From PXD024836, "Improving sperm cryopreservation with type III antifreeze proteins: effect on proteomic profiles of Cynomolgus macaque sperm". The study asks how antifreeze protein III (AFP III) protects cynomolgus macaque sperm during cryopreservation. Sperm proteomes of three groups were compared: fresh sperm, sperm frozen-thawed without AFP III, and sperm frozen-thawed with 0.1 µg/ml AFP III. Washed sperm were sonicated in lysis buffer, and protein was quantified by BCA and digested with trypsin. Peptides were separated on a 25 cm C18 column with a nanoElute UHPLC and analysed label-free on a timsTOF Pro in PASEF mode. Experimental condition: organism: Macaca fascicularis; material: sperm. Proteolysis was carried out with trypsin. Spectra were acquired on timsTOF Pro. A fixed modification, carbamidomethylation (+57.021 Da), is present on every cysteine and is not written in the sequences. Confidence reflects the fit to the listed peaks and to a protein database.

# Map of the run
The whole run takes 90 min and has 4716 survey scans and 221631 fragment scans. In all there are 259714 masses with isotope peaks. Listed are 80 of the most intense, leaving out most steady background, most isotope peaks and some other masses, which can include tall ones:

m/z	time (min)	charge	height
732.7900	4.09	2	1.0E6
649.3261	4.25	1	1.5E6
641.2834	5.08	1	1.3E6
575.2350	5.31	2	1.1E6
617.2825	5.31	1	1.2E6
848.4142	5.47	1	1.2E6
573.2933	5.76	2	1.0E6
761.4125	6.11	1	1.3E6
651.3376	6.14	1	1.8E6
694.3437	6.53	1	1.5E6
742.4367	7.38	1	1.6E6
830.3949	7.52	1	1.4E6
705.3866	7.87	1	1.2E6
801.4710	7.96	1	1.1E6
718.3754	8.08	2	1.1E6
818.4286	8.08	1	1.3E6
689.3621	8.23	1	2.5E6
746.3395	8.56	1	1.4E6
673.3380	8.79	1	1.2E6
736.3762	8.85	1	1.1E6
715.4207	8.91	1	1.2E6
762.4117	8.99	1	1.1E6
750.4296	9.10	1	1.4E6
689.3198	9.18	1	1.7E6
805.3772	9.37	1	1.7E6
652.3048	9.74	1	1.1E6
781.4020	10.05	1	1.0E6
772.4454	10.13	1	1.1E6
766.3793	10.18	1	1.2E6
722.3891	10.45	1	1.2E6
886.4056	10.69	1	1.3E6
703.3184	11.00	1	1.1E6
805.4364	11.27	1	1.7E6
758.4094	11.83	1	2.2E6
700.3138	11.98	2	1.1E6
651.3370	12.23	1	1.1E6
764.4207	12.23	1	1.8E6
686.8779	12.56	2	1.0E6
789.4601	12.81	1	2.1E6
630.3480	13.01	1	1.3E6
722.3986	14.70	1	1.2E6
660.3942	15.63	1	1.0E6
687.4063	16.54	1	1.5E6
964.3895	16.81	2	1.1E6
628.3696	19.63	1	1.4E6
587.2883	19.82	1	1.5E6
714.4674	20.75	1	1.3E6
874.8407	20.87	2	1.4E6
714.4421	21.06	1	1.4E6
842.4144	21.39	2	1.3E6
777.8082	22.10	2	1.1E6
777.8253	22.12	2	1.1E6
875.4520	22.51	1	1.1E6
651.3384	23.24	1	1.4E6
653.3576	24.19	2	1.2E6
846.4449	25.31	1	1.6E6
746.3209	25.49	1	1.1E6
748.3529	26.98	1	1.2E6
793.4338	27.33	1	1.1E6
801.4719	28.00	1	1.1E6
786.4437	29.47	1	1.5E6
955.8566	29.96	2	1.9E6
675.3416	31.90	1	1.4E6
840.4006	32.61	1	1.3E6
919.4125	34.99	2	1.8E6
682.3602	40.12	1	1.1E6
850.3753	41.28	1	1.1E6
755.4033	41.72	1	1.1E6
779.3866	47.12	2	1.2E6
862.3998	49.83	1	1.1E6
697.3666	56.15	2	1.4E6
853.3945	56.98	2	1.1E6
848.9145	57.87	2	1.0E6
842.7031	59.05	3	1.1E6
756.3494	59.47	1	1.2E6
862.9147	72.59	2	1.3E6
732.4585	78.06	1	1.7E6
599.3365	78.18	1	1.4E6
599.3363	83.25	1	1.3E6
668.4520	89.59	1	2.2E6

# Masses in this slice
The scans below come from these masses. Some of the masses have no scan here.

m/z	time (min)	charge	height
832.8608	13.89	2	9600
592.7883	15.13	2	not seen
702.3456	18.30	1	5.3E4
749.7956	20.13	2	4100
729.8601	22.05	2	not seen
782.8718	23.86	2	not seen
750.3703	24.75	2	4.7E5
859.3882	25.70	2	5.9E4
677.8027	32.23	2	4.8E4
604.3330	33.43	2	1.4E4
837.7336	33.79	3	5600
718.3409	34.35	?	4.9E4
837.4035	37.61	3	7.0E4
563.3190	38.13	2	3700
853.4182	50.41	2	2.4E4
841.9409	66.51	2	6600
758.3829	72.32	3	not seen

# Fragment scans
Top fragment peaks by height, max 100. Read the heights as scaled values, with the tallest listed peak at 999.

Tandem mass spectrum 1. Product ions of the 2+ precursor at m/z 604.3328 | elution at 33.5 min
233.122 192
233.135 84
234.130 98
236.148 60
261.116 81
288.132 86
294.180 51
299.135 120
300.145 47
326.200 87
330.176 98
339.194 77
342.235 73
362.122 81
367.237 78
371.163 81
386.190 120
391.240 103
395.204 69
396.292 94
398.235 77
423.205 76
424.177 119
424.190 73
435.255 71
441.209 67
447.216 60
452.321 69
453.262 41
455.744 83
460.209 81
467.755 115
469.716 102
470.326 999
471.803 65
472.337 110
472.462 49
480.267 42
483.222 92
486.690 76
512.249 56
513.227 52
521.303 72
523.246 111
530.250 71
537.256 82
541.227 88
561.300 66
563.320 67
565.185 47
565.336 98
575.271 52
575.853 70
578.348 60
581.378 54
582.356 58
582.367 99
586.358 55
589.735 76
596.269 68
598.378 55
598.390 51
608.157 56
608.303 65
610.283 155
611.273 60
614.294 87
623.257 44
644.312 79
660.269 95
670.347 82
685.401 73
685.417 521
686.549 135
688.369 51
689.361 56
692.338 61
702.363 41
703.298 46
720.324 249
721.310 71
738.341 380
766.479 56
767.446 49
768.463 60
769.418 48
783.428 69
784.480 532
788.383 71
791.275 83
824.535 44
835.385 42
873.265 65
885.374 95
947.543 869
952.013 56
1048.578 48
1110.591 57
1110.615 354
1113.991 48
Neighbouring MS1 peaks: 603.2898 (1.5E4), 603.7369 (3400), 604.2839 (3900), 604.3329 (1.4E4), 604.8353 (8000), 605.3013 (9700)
Best match: PYYVSQPLLK [very strong]
Fragment annotation:
470.326  y(4)
598.390  y(5)
685.417  y(6)
784.480  y(7)
947.543  y(8)
1110.615  y(9)
261.116  b(2)
424.190  b(3)
523.246  b(4)
610.283  b(5)
738.341  b(6)
835.385  b(7)
452.321  y(4)-H2O
766.479  y(7)-H2O
767.446  y(7)-NH3
720.324  b(6)-H2O
721.310  b(6)-NH3
233.122  a(2)
513.227  int(YYVS)

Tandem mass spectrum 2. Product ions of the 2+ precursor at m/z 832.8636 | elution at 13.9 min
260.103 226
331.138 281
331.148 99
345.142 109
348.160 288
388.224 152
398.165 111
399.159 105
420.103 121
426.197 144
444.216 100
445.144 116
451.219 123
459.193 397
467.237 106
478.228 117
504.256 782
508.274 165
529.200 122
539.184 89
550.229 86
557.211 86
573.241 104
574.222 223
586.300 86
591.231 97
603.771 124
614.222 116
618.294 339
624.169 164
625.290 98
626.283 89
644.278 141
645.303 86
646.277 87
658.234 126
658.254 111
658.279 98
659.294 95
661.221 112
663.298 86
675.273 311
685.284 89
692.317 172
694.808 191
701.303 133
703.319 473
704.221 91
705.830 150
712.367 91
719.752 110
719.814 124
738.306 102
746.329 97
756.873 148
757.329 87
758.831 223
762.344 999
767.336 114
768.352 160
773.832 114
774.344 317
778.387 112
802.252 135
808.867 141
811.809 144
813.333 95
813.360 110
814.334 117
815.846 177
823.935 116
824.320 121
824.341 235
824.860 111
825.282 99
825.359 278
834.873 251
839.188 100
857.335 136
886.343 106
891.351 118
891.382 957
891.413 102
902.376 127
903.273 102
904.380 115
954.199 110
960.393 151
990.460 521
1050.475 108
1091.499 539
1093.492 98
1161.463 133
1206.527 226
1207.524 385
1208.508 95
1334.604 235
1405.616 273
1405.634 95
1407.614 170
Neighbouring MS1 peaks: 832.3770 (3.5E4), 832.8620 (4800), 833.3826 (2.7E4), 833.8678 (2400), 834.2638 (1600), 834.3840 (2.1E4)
Best match: MQAQDTVEGSNPTMR [very strong]
Fragment annotation:
504.256  y(4)
618.294  y(5)
762.344  y(7)
891.413  y(8)
990.460  y(9)
1091.499  y(10)
1206.527  y(11)
603.771  y(11) 2+
1334.604  y(12)
1405.634  y(13)
703.319  y(13) 2+
767.336  y(14) 2+
260.103  b(2)
331.148  b(3)
459.193  b(4)
574.222  b(5)
675.273  b(6)
774.344  b(7)
960.393  b(9)
1161.463  b(11)
659.294  y(12)-NH3 2+
694.808  y(13)-NH3 2+
758.831  y(14)-NH3 2+
557.211  b(5)-NH3
658.254  b(6)-NH3
757.329  b(7)-NH3
886.343  b(8)-NH3
824.341  prec-NH3 2+

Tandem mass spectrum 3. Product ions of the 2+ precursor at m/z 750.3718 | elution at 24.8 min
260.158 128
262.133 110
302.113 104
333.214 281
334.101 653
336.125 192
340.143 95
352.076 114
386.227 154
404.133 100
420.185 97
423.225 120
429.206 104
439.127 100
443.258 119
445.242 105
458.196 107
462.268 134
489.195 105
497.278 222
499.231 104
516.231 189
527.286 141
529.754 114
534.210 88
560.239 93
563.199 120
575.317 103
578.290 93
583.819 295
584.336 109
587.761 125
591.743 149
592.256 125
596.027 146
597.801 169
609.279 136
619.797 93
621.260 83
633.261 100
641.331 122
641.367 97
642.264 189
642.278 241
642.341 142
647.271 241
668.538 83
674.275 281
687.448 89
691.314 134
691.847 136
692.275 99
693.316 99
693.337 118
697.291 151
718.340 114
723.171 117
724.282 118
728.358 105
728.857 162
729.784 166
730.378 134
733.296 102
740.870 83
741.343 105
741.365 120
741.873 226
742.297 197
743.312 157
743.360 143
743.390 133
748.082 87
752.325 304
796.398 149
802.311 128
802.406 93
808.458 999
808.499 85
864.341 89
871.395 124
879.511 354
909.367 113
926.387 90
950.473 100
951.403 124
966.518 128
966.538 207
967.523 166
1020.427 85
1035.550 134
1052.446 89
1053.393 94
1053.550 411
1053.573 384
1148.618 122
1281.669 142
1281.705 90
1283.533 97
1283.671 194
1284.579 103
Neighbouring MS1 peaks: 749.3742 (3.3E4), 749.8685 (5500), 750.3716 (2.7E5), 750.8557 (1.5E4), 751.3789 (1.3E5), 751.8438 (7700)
Best match: SMDLSSAPHLQSVK [very strong]
Fragment annotation:
333.214  y(3)
808.458  y(7)
879.511  y(8)
966.538  y(9)
1053.573  y(10)
527.286  y(10) 2+
583.819  y(11) 2+
1281.669  y(12)
641.331  y(12) 2+
334.101  b(3)
534.210  b(5)
621.260  b(6)
692.275  b(7)
926.387  b(9)
443.258  y(4)-H2O
1035.550  y(10)-H2O
1148.618  y(11)-H2O
575.317  y(11)-NH3 2+
674.275  b(7)-H2O
741.365  prec-H2O 2+
741.873  prec-NH3 2+

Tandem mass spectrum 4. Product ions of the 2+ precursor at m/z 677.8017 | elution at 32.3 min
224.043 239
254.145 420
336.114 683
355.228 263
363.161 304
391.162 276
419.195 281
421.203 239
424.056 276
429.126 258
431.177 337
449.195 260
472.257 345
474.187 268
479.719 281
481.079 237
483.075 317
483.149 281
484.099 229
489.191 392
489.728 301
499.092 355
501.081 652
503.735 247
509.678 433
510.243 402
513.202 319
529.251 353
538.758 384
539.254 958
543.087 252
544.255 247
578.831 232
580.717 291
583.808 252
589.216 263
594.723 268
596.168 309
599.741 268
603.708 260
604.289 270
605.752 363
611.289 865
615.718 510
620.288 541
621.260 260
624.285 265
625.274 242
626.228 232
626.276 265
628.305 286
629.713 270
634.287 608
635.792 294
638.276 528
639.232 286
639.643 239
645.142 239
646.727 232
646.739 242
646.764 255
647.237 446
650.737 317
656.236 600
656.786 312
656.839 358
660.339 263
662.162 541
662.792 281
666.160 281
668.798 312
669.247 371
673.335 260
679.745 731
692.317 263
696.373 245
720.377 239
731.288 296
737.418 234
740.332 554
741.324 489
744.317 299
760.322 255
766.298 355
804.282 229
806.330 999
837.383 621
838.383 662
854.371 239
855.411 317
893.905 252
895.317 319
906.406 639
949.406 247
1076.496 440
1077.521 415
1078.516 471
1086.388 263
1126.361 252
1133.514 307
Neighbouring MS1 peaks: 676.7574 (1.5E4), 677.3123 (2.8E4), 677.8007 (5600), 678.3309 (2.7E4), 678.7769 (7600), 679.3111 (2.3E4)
Best match: DYGVT[-18.0106]PEYICR [weak]
Fragment annotation:
611.289  y(4)
740.332  y(5)
837.383  y(6)
419.195  y(6) 2+
510.243  y(8) 2+
538.758  y(9) 2+
620.288  y(10) 2+
336.114  b(3)
744.317  b(7)
668.798  prec-H2O 2+
838.383  y(6) iso1

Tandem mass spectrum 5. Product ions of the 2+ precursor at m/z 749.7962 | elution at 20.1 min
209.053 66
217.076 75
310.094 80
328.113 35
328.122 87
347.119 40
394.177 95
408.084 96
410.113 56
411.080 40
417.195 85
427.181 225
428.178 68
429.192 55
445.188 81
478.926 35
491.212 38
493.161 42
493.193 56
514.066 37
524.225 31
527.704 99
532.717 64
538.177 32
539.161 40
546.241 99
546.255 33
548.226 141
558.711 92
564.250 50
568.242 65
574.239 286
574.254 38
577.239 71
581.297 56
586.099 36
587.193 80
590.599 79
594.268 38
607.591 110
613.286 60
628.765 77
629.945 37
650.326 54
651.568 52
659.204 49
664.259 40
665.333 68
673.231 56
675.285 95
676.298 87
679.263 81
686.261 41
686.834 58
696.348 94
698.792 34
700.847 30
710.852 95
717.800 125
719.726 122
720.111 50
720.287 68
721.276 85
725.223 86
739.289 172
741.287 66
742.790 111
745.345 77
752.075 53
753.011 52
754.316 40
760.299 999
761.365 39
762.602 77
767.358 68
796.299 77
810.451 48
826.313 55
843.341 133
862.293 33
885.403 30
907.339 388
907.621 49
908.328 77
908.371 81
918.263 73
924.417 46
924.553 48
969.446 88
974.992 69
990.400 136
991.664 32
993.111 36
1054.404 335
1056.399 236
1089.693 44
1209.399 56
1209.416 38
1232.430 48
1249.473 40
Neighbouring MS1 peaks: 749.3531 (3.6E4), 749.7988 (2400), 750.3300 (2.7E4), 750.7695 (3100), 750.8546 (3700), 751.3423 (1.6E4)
Best match: EDTVFM[+15.9949]PDEDER [strong]
Fragment annotation:
548.226  y(4)
760.299  y(6)
907.339  y(7)
1054.404  y(8)
527.704  y(8) 2+
577.239  y(9) 2+
445.188  b(4)
739.289  b(6)
843.341  y(7)-CH4SO
990.400  y(8)-CH4SO
328.113  b(3)-H2O
427.181  b(4)-H2O
574.239  b(5)-H2O
721.276  b(6)-H2O
417.195  a(4)
717.800  prec-CH4SO 2+
741.287  prec-NH3 2+
394.177  int(VFM[+15.9949])

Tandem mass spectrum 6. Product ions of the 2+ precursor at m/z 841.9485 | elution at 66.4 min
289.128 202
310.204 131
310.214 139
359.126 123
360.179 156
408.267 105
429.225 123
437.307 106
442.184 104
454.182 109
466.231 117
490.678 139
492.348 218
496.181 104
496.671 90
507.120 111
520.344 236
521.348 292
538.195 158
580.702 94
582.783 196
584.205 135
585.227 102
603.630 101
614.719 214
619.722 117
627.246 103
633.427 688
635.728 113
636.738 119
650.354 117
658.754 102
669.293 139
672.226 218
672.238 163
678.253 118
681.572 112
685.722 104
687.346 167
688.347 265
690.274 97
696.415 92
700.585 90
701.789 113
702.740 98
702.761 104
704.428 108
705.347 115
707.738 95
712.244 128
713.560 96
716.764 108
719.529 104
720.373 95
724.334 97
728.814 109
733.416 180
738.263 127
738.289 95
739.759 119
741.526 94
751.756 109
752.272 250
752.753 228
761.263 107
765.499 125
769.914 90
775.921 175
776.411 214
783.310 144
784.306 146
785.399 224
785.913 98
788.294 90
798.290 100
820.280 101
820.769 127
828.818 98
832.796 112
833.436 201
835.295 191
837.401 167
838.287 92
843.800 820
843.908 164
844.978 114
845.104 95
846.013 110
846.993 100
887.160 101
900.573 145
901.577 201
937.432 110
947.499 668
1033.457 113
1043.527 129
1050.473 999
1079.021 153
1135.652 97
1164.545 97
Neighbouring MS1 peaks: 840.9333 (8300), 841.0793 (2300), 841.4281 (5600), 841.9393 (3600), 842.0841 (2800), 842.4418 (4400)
Best match: IPVPILPGLPMNNHGN [moderate]
Fragment annotation:
783.310  y(7)
1050.473  y(10)
687.346  y(13) 2+
785.399  y(15) 2+
310.214  b(3)
520.344  b(5)
633.427  b(6)
900.573  b(9)
775.921  b(15) 2+
538.195  y(5)-NH3
492.348  a(5)
833.436  prec-NH3 2+
784.306  y(7) iso1

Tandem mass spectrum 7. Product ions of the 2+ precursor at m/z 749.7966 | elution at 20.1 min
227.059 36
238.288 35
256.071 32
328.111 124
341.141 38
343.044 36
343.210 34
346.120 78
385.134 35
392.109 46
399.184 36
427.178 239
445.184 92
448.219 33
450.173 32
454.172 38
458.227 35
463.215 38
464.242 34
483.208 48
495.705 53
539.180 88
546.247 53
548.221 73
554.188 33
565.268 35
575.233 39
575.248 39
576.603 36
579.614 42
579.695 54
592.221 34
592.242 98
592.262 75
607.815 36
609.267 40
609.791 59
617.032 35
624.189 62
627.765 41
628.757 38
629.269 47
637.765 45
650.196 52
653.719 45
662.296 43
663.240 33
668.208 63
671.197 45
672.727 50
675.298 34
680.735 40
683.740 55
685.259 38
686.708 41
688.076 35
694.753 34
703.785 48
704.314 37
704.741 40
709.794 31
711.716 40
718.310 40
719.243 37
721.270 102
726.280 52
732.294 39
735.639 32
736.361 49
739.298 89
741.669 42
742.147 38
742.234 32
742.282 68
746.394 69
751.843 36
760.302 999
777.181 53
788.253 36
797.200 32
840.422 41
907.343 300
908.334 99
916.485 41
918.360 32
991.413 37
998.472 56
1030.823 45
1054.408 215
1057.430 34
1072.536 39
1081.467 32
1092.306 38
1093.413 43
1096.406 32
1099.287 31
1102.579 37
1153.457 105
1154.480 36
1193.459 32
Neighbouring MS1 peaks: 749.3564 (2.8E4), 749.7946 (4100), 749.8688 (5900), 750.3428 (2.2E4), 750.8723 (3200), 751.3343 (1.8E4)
The same precursor as scan 5 and at about the same time. Shared peaks include scan 5's b(4), b(6), y(4), y(6), y(7) and y(8).
Best match: EDTVFM[+15.9949]PDEDER [very strong]
Fragment annotation:
548.221  y(4)
663.240  y(5)
760.302  y(6)
907.343  y(7)
454.172  y(7) 2+
1054.408  y(8)
1153.457  y(9)
627.765  y(10) 2+
346.120  b(3)
445.184  b(4)
592.262  b(5)
739.298  b(6)
742.282  y(6)-H2O
328.111  b(3)-H2O
427.178  b(4)-H2O
721.270  b(6)-H2O
463.215  int(DTVF)

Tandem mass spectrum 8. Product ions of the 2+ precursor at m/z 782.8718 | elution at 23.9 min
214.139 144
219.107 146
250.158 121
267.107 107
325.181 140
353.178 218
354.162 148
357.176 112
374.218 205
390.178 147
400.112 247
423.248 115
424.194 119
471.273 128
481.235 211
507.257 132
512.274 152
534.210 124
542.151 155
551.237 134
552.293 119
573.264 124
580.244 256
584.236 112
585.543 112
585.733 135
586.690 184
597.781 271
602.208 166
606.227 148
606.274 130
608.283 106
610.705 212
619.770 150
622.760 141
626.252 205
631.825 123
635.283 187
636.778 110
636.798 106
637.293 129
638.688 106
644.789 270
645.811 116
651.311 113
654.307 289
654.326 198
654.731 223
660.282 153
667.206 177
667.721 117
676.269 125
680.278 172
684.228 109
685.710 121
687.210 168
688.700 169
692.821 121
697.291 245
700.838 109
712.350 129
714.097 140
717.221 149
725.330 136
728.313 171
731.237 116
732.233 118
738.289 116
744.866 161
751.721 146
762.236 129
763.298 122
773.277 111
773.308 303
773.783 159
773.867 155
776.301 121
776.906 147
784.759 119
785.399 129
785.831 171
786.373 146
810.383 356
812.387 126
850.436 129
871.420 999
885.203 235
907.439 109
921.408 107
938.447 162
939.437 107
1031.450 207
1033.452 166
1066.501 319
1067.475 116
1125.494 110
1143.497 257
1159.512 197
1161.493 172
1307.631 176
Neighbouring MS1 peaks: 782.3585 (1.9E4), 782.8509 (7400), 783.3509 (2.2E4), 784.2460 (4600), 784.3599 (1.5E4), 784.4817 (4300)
Best match: EQLQQQLQQHGPM [strong]
Fragment annotation:
697.291  y(6)
810.383  y(7)
938.447  y(8)
1066.501  y(9)
597.781  y(10) 2+
1307.631  y(11)
654.326  y(11) 2+
680.278  y(6)-NH3
921.408  y(8)-NH3
645.811  y(11)-NH3 2+
353.178  b(3)-H2O
354.162  b(3)-NH3
481.235  b(4)-H2O
850.436  b(7)-H2O
651.311  b(11)-NH3 2+
773.867  prec-H2O 2+

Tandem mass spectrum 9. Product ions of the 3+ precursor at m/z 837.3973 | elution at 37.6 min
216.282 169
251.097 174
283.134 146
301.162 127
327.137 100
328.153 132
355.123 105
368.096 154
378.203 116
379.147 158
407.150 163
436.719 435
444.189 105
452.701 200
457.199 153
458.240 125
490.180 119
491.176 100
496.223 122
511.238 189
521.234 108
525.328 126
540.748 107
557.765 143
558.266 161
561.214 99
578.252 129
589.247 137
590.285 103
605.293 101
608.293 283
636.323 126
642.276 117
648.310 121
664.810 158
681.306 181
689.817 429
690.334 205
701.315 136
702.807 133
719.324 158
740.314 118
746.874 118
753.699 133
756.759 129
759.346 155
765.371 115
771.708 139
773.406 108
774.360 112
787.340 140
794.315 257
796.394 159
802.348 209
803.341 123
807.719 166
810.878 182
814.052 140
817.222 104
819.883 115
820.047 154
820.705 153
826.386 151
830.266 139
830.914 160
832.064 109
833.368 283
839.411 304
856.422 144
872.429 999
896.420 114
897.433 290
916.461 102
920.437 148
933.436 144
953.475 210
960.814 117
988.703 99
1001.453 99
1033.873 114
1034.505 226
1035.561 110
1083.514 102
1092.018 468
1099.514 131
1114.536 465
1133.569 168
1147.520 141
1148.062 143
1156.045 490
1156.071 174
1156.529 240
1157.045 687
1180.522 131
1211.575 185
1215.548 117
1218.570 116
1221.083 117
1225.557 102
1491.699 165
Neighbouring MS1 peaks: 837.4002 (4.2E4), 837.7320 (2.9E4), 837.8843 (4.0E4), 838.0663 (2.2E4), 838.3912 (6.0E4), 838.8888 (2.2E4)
Best match: AQQDYLNSVIYTNQPTAQYHR [strong]
Fragment annotation:
872.429  y(7)
436.719  y(7) 2+
1114.536  y(9)
557.765  y(9) 2+
608.293  y(10) 2+
689.817  y(11) 2+
1491.699  y(12)
839.411  y(14) 2+
896.420  y(15) 2+
1034.505  y(17) 2+
1092.018  y(18) 2+
1156.045  y(19) 2+
328.153  b(3)
719.324  b(6)
833.368  b(7)
681.306  y(11)-NH3 2+
830.914  y(14)-NH3 2+
1083.514  y(18)-NH3 2+
1147.520  y(19)-NH3 2+
1211.575  y(20)-NH3 2+
701.315  b(6)-H2O
1001.453  b(9)-H2O
407.150  int(QDY)
558.266  y(9) 2+ iso1

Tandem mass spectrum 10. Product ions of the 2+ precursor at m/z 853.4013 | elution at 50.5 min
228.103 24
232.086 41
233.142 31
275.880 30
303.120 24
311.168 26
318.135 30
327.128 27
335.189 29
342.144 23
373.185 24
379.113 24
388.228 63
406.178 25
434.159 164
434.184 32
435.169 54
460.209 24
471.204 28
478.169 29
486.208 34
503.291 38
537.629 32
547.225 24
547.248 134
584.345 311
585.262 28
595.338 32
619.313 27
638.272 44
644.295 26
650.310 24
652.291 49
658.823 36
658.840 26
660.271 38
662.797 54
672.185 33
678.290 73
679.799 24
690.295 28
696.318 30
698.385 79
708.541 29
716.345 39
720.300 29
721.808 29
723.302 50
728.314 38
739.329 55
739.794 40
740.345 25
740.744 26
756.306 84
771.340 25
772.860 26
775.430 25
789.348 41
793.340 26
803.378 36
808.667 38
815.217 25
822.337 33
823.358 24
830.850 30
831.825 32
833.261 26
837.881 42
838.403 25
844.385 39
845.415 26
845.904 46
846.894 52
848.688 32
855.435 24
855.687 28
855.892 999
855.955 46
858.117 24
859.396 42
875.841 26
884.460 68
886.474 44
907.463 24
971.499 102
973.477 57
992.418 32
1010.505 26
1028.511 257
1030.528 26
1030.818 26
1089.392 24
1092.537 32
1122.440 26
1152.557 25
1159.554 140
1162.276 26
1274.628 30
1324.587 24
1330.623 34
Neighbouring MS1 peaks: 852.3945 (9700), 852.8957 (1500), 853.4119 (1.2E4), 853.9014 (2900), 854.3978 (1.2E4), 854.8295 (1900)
Best match: SSQMIMGSWNPVGVGR [strong]
Fragment annotation:
388.228  y(4)
584.345  y(6)
698.385  y(7)
884.460  y(8)
971.499  y(9)
1028.511  y(10)
1159.554  y(11)
434.159  b(4)
547.248  b(5)
678.290  b(6)
822.337  b(8)
1122.440  b(10)
1010.505  y(10)-H2O
660.271  b(6)-H2O
844.385  prec-H2O 2+
311.168  int(NPV)
373.185  int(QMI)

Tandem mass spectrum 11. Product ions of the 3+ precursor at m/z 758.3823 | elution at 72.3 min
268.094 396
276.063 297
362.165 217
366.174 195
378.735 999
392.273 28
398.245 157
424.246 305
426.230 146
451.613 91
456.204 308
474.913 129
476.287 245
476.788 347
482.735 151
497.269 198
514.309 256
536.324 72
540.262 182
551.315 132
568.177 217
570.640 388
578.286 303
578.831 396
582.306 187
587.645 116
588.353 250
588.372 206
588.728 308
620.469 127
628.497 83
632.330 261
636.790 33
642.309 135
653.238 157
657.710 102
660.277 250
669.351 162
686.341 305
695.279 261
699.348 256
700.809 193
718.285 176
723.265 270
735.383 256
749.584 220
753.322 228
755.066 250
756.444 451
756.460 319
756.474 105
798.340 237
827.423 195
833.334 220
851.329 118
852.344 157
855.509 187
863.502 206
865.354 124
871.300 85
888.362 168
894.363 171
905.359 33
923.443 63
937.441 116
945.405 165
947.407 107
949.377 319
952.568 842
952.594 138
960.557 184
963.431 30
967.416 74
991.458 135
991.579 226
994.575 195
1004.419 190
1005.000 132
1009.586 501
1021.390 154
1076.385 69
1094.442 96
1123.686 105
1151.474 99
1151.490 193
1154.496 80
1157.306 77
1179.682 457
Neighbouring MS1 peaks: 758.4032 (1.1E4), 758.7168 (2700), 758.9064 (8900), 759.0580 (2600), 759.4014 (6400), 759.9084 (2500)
Best match: FVSGCDPSIMGIGPVPAISGALK [weak]
Fragment annotation:
588.372  y(6)
756.460  y(8)
378.735  y(8) 2+
952.594  y(10)
476.788  y(10) 2+
1009.586  y(11)
963.431  b(9)
1151.490  b(11)
991.579  y(11)-H2O
1005.000  y(21)-H2O 2+
945.405  b(9)-H2O

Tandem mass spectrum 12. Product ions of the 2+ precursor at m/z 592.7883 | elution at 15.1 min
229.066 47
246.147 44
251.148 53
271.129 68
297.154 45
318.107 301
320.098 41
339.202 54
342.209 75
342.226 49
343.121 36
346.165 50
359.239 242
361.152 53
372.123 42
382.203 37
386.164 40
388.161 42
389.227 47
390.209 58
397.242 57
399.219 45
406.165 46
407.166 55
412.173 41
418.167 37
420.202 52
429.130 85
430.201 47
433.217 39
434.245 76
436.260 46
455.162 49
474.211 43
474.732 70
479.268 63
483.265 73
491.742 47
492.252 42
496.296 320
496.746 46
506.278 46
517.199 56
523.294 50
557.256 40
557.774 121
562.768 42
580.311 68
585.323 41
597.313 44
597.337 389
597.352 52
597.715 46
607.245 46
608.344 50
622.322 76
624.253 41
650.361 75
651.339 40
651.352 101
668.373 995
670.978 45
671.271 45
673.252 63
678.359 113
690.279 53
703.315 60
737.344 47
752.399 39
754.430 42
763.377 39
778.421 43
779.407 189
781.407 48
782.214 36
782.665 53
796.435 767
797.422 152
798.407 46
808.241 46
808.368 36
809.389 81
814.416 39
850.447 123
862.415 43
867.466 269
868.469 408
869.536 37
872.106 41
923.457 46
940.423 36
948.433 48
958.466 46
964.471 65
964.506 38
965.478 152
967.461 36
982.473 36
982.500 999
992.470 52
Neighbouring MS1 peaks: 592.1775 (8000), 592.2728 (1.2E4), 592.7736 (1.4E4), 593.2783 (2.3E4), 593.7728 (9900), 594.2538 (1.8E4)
Best match: AMDAQATHLAR [very strong]
Fragment annotation:
359.239  y(3)
496.296  y(4)
597.352  y(5)
668.373  y(6)
796.435  y(7)
867.466  y(8)
434.245  y(8) 2+
982.500  y(9)
318.107  b(3)
517.199  b(5)
342.209  y(3)-NH3
479.268  y(4)-NH3
580.311  y(5)-NH3
650.361  y(6)-H2O
651.352  y(6)-NH3
778.421  y(7)-H2O
779.407  y(7)-NH3
390.209  y(7)-NH3 2+
850.447  y(8)-NH3
964.506  y(9)-H2O
965.478  y(9)-NH3
671.271  b(7)-H2O
992.470  b(10)-H2O
251.148  int(HL)
386.164  int(DAQA)

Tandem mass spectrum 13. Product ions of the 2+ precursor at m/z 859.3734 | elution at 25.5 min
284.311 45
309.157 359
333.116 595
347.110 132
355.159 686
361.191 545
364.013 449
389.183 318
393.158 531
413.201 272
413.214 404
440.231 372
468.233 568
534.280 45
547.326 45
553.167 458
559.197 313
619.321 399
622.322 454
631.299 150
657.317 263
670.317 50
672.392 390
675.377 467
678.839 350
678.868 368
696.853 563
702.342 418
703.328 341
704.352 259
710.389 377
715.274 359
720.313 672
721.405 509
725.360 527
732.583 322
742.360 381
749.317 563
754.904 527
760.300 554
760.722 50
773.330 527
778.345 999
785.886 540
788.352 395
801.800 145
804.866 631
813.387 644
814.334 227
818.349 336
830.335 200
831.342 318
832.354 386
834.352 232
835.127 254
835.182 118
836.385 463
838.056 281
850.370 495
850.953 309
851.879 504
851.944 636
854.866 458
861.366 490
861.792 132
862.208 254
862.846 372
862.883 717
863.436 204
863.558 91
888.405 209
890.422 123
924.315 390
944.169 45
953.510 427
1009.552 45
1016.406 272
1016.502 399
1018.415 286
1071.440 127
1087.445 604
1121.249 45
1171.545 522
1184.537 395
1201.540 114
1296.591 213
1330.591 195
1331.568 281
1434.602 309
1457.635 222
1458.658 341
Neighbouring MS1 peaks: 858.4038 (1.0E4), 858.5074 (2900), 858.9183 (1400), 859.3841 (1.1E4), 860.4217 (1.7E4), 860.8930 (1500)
Best match: YPGAELAWCQEEHK [strong]
Fragment annotation:
413.214  y(3)
670.317  y(5)
830.335  y(6)
1016.406  y(7)
1087.445  y(8)
1457.635  y(12)
389.183  b(4)
631.299  b(6)
702.342  b(7)
888.405  b(8)
1434.602  b(12)
720.313  y(12)-H2O 2+
850.370  prec-H2O 2+

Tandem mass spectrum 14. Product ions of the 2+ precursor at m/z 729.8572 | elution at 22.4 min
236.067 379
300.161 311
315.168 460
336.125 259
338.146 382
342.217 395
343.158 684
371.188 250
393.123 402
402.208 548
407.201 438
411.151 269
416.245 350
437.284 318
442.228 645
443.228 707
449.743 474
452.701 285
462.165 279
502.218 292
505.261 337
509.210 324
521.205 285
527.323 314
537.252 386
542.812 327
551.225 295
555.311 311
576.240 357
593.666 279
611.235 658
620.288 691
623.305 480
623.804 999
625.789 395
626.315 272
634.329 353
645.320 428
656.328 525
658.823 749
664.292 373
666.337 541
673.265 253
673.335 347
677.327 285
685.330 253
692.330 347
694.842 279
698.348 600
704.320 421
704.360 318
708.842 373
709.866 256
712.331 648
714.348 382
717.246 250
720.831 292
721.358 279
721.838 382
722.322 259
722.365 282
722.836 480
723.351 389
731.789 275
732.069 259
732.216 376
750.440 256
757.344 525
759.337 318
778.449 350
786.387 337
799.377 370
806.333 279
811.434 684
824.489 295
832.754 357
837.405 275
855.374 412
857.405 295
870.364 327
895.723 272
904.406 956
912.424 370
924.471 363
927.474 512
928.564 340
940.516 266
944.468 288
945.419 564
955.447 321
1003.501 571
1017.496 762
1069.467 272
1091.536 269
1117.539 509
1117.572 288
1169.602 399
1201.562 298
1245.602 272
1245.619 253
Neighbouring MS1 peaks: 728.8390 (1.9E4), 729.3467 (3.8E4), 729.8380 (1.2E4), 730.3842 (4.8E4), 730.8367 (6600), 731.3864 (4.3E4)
Best match: AAAEVLFHDDGSVK [very strong]
Fragment annotation:
505.261  y(5)
620.288  y(6)
757.344  y(7)
904.406  y(8)
1017.496  y(9)
1245.619  y(11)
623.305  y(11) 2+
658.823  y(12) 2+
343.158  b(4)
442.228  b(5)
555.311  b(6)
685.330  y(13)-H2O 2+
721.358  prec-NH3 2+

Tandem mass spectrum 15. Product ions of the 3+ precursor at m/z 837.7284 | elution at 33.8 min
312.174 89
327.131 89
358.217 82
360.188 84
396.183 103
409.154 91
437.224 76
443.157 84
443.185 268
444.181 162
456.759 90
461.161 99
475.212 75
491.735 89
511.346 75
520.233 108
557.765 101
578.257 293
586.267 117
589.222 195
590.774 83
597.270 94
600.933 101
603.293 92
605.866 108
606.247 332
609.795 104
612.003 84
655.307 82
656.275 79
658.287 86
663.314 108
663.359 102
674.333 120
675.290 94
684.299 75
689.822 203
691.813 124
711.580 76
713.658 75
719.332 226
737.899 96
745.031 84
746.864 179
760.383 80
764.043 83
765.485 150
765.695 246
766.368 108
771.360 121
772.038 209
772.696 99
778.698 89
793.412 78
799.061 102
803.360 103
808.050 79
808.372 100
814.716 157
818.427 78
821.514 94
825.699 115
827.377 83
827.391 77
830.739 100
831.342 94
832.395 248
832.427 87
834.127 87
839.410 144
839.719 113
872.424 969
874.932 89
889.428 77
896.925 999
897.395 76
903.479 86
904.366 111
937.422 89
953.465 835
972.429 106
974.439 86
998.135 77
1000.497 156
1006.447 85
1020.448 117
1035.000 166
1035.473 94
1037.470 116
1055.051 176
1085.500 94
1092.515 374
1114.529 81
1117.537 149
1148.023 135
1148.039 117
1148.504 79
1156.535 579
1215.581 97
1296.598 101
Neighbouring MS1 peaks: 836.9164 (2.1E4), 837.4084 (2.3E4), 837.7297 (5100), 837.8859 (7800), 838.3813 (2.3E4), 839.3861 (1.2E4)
Relative to scan 9, the neutral mass is about 0.99 Da heavier. Shared peaks include scan 9's b(6), y(7), y(9), y(9) 2+, y(11) 2+ and y(14) 2+. Moved by the same mass, divided by the ion's charge: that scan's y(15) 2+ to 896.925, y(17) 2+ to 1035.000, y(18) 2+ to 1092.515, y(19) 2+ to 1156.535.
Best match: AQQDYLN[+0.9840]SVIYTNQPTAQYHR [very strong]
Fragment annotation:
312.174  y(2)
603.293  y(4)
674.333  y(5)
872.424  y(7)
1000.497  y(8)
1114.529  y(9)
557.765  y(9) 2+
1215.581  y(10)
689.822  y(11) 2+
839.410  y(14) 2+
896.925  y(15) 2+
953.465  y(16) 2+
1035.000  y(17) 2+
1092.515  y(18) 2+
1156.535  y(19) 2+
771.360  y(19) 3+
443.185  b(4)
606.247  b(5)
719.332  b(6)
1020.448  b(9)
1296.598  b(11)
586.267  y(4)-NH3
491.735  y(8)-H2O 2+
1148.039  y(19)-NH3 2+
589.222  b(5)-NH3
904.366  b(8)-NH3
520.233  int(QDYL)

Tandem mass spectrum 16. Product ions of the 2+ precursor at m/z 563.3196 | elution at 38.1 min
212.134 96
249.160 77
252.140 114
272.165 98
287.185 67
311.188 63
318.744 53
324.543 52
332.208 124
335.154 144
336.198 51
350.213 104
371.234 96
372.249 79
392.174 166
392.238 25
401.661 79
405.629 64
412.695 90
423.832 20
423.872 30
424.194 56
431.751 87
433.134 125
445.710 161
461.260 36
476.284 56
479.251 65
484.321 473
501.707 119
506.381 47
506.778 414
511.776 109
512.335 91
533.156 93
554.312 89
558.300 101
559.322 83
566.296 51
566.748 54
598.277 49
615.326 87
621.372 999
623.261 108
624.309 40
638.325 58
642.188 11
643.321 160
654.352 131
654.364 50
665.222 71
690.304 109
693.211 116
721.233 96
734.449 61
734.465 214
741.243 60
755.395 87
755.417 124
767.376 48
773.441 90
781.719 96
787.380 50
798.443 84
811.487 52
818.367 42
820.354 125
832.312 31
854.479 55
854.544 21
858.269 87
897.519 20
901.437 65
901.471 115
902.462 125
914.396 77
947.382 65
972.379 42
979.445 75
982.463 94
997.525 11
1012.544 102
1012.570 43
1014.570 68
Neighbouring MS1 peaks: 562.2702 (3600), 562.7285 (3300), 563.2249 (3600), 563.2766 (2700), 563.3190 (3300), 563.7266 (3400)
Best match: LDYIHIVPR [very strong]
Fragment annotation:
272.165  y(2)
371.234  y(3)
484.321  y(4)
621.372  y(5)
311.188  y(5) 2+
734.465  y(6)
897.519  y(7)
1012.570  y(8)
506.778  y(8) 2+
392.174  b(3)
755.417  b(6)
854.479  b(7)
624.309  b(5)-H2O
554.312  prec-H2O 2+
350.213  int(HIV)

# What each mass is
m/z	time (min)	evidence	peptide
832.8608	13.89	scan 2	MQAQDTVEGSNPTMR
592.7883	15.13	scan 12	AMDAQATHLAR
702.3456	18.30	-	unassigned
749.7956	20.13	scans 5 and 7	EDTVFM[+15.9949]PDEDER
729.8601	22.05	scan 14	AAAEVLFHDDGSVK
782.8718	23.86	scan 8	EQLQQQLQQHGPM
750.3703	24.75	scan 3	SMDLSSAPHLQSVK
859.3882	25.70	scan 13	YPGAELAWCQEEHK
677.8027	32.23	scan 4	DYGVT[-18.0106]PEYICR (only a guess)
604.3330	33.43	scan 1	PYYVSQPLLK
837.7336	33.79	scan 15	AQQDYLN[+0.9840]SVIYTNQPTAQYHR
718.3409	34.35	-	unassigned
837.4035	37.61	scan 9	AQQDYLNSVIYTNQPTAQYHR
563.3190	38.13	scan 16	LDYIHIVPR
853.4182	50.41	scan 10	SSQMIMGSWNPVGVGR
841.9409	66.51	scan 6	IPVPILPGLPMNNHGN (uncertain)
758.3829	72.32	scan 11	FVSGCDPSIMGIGPVPAISGALK (only a guess)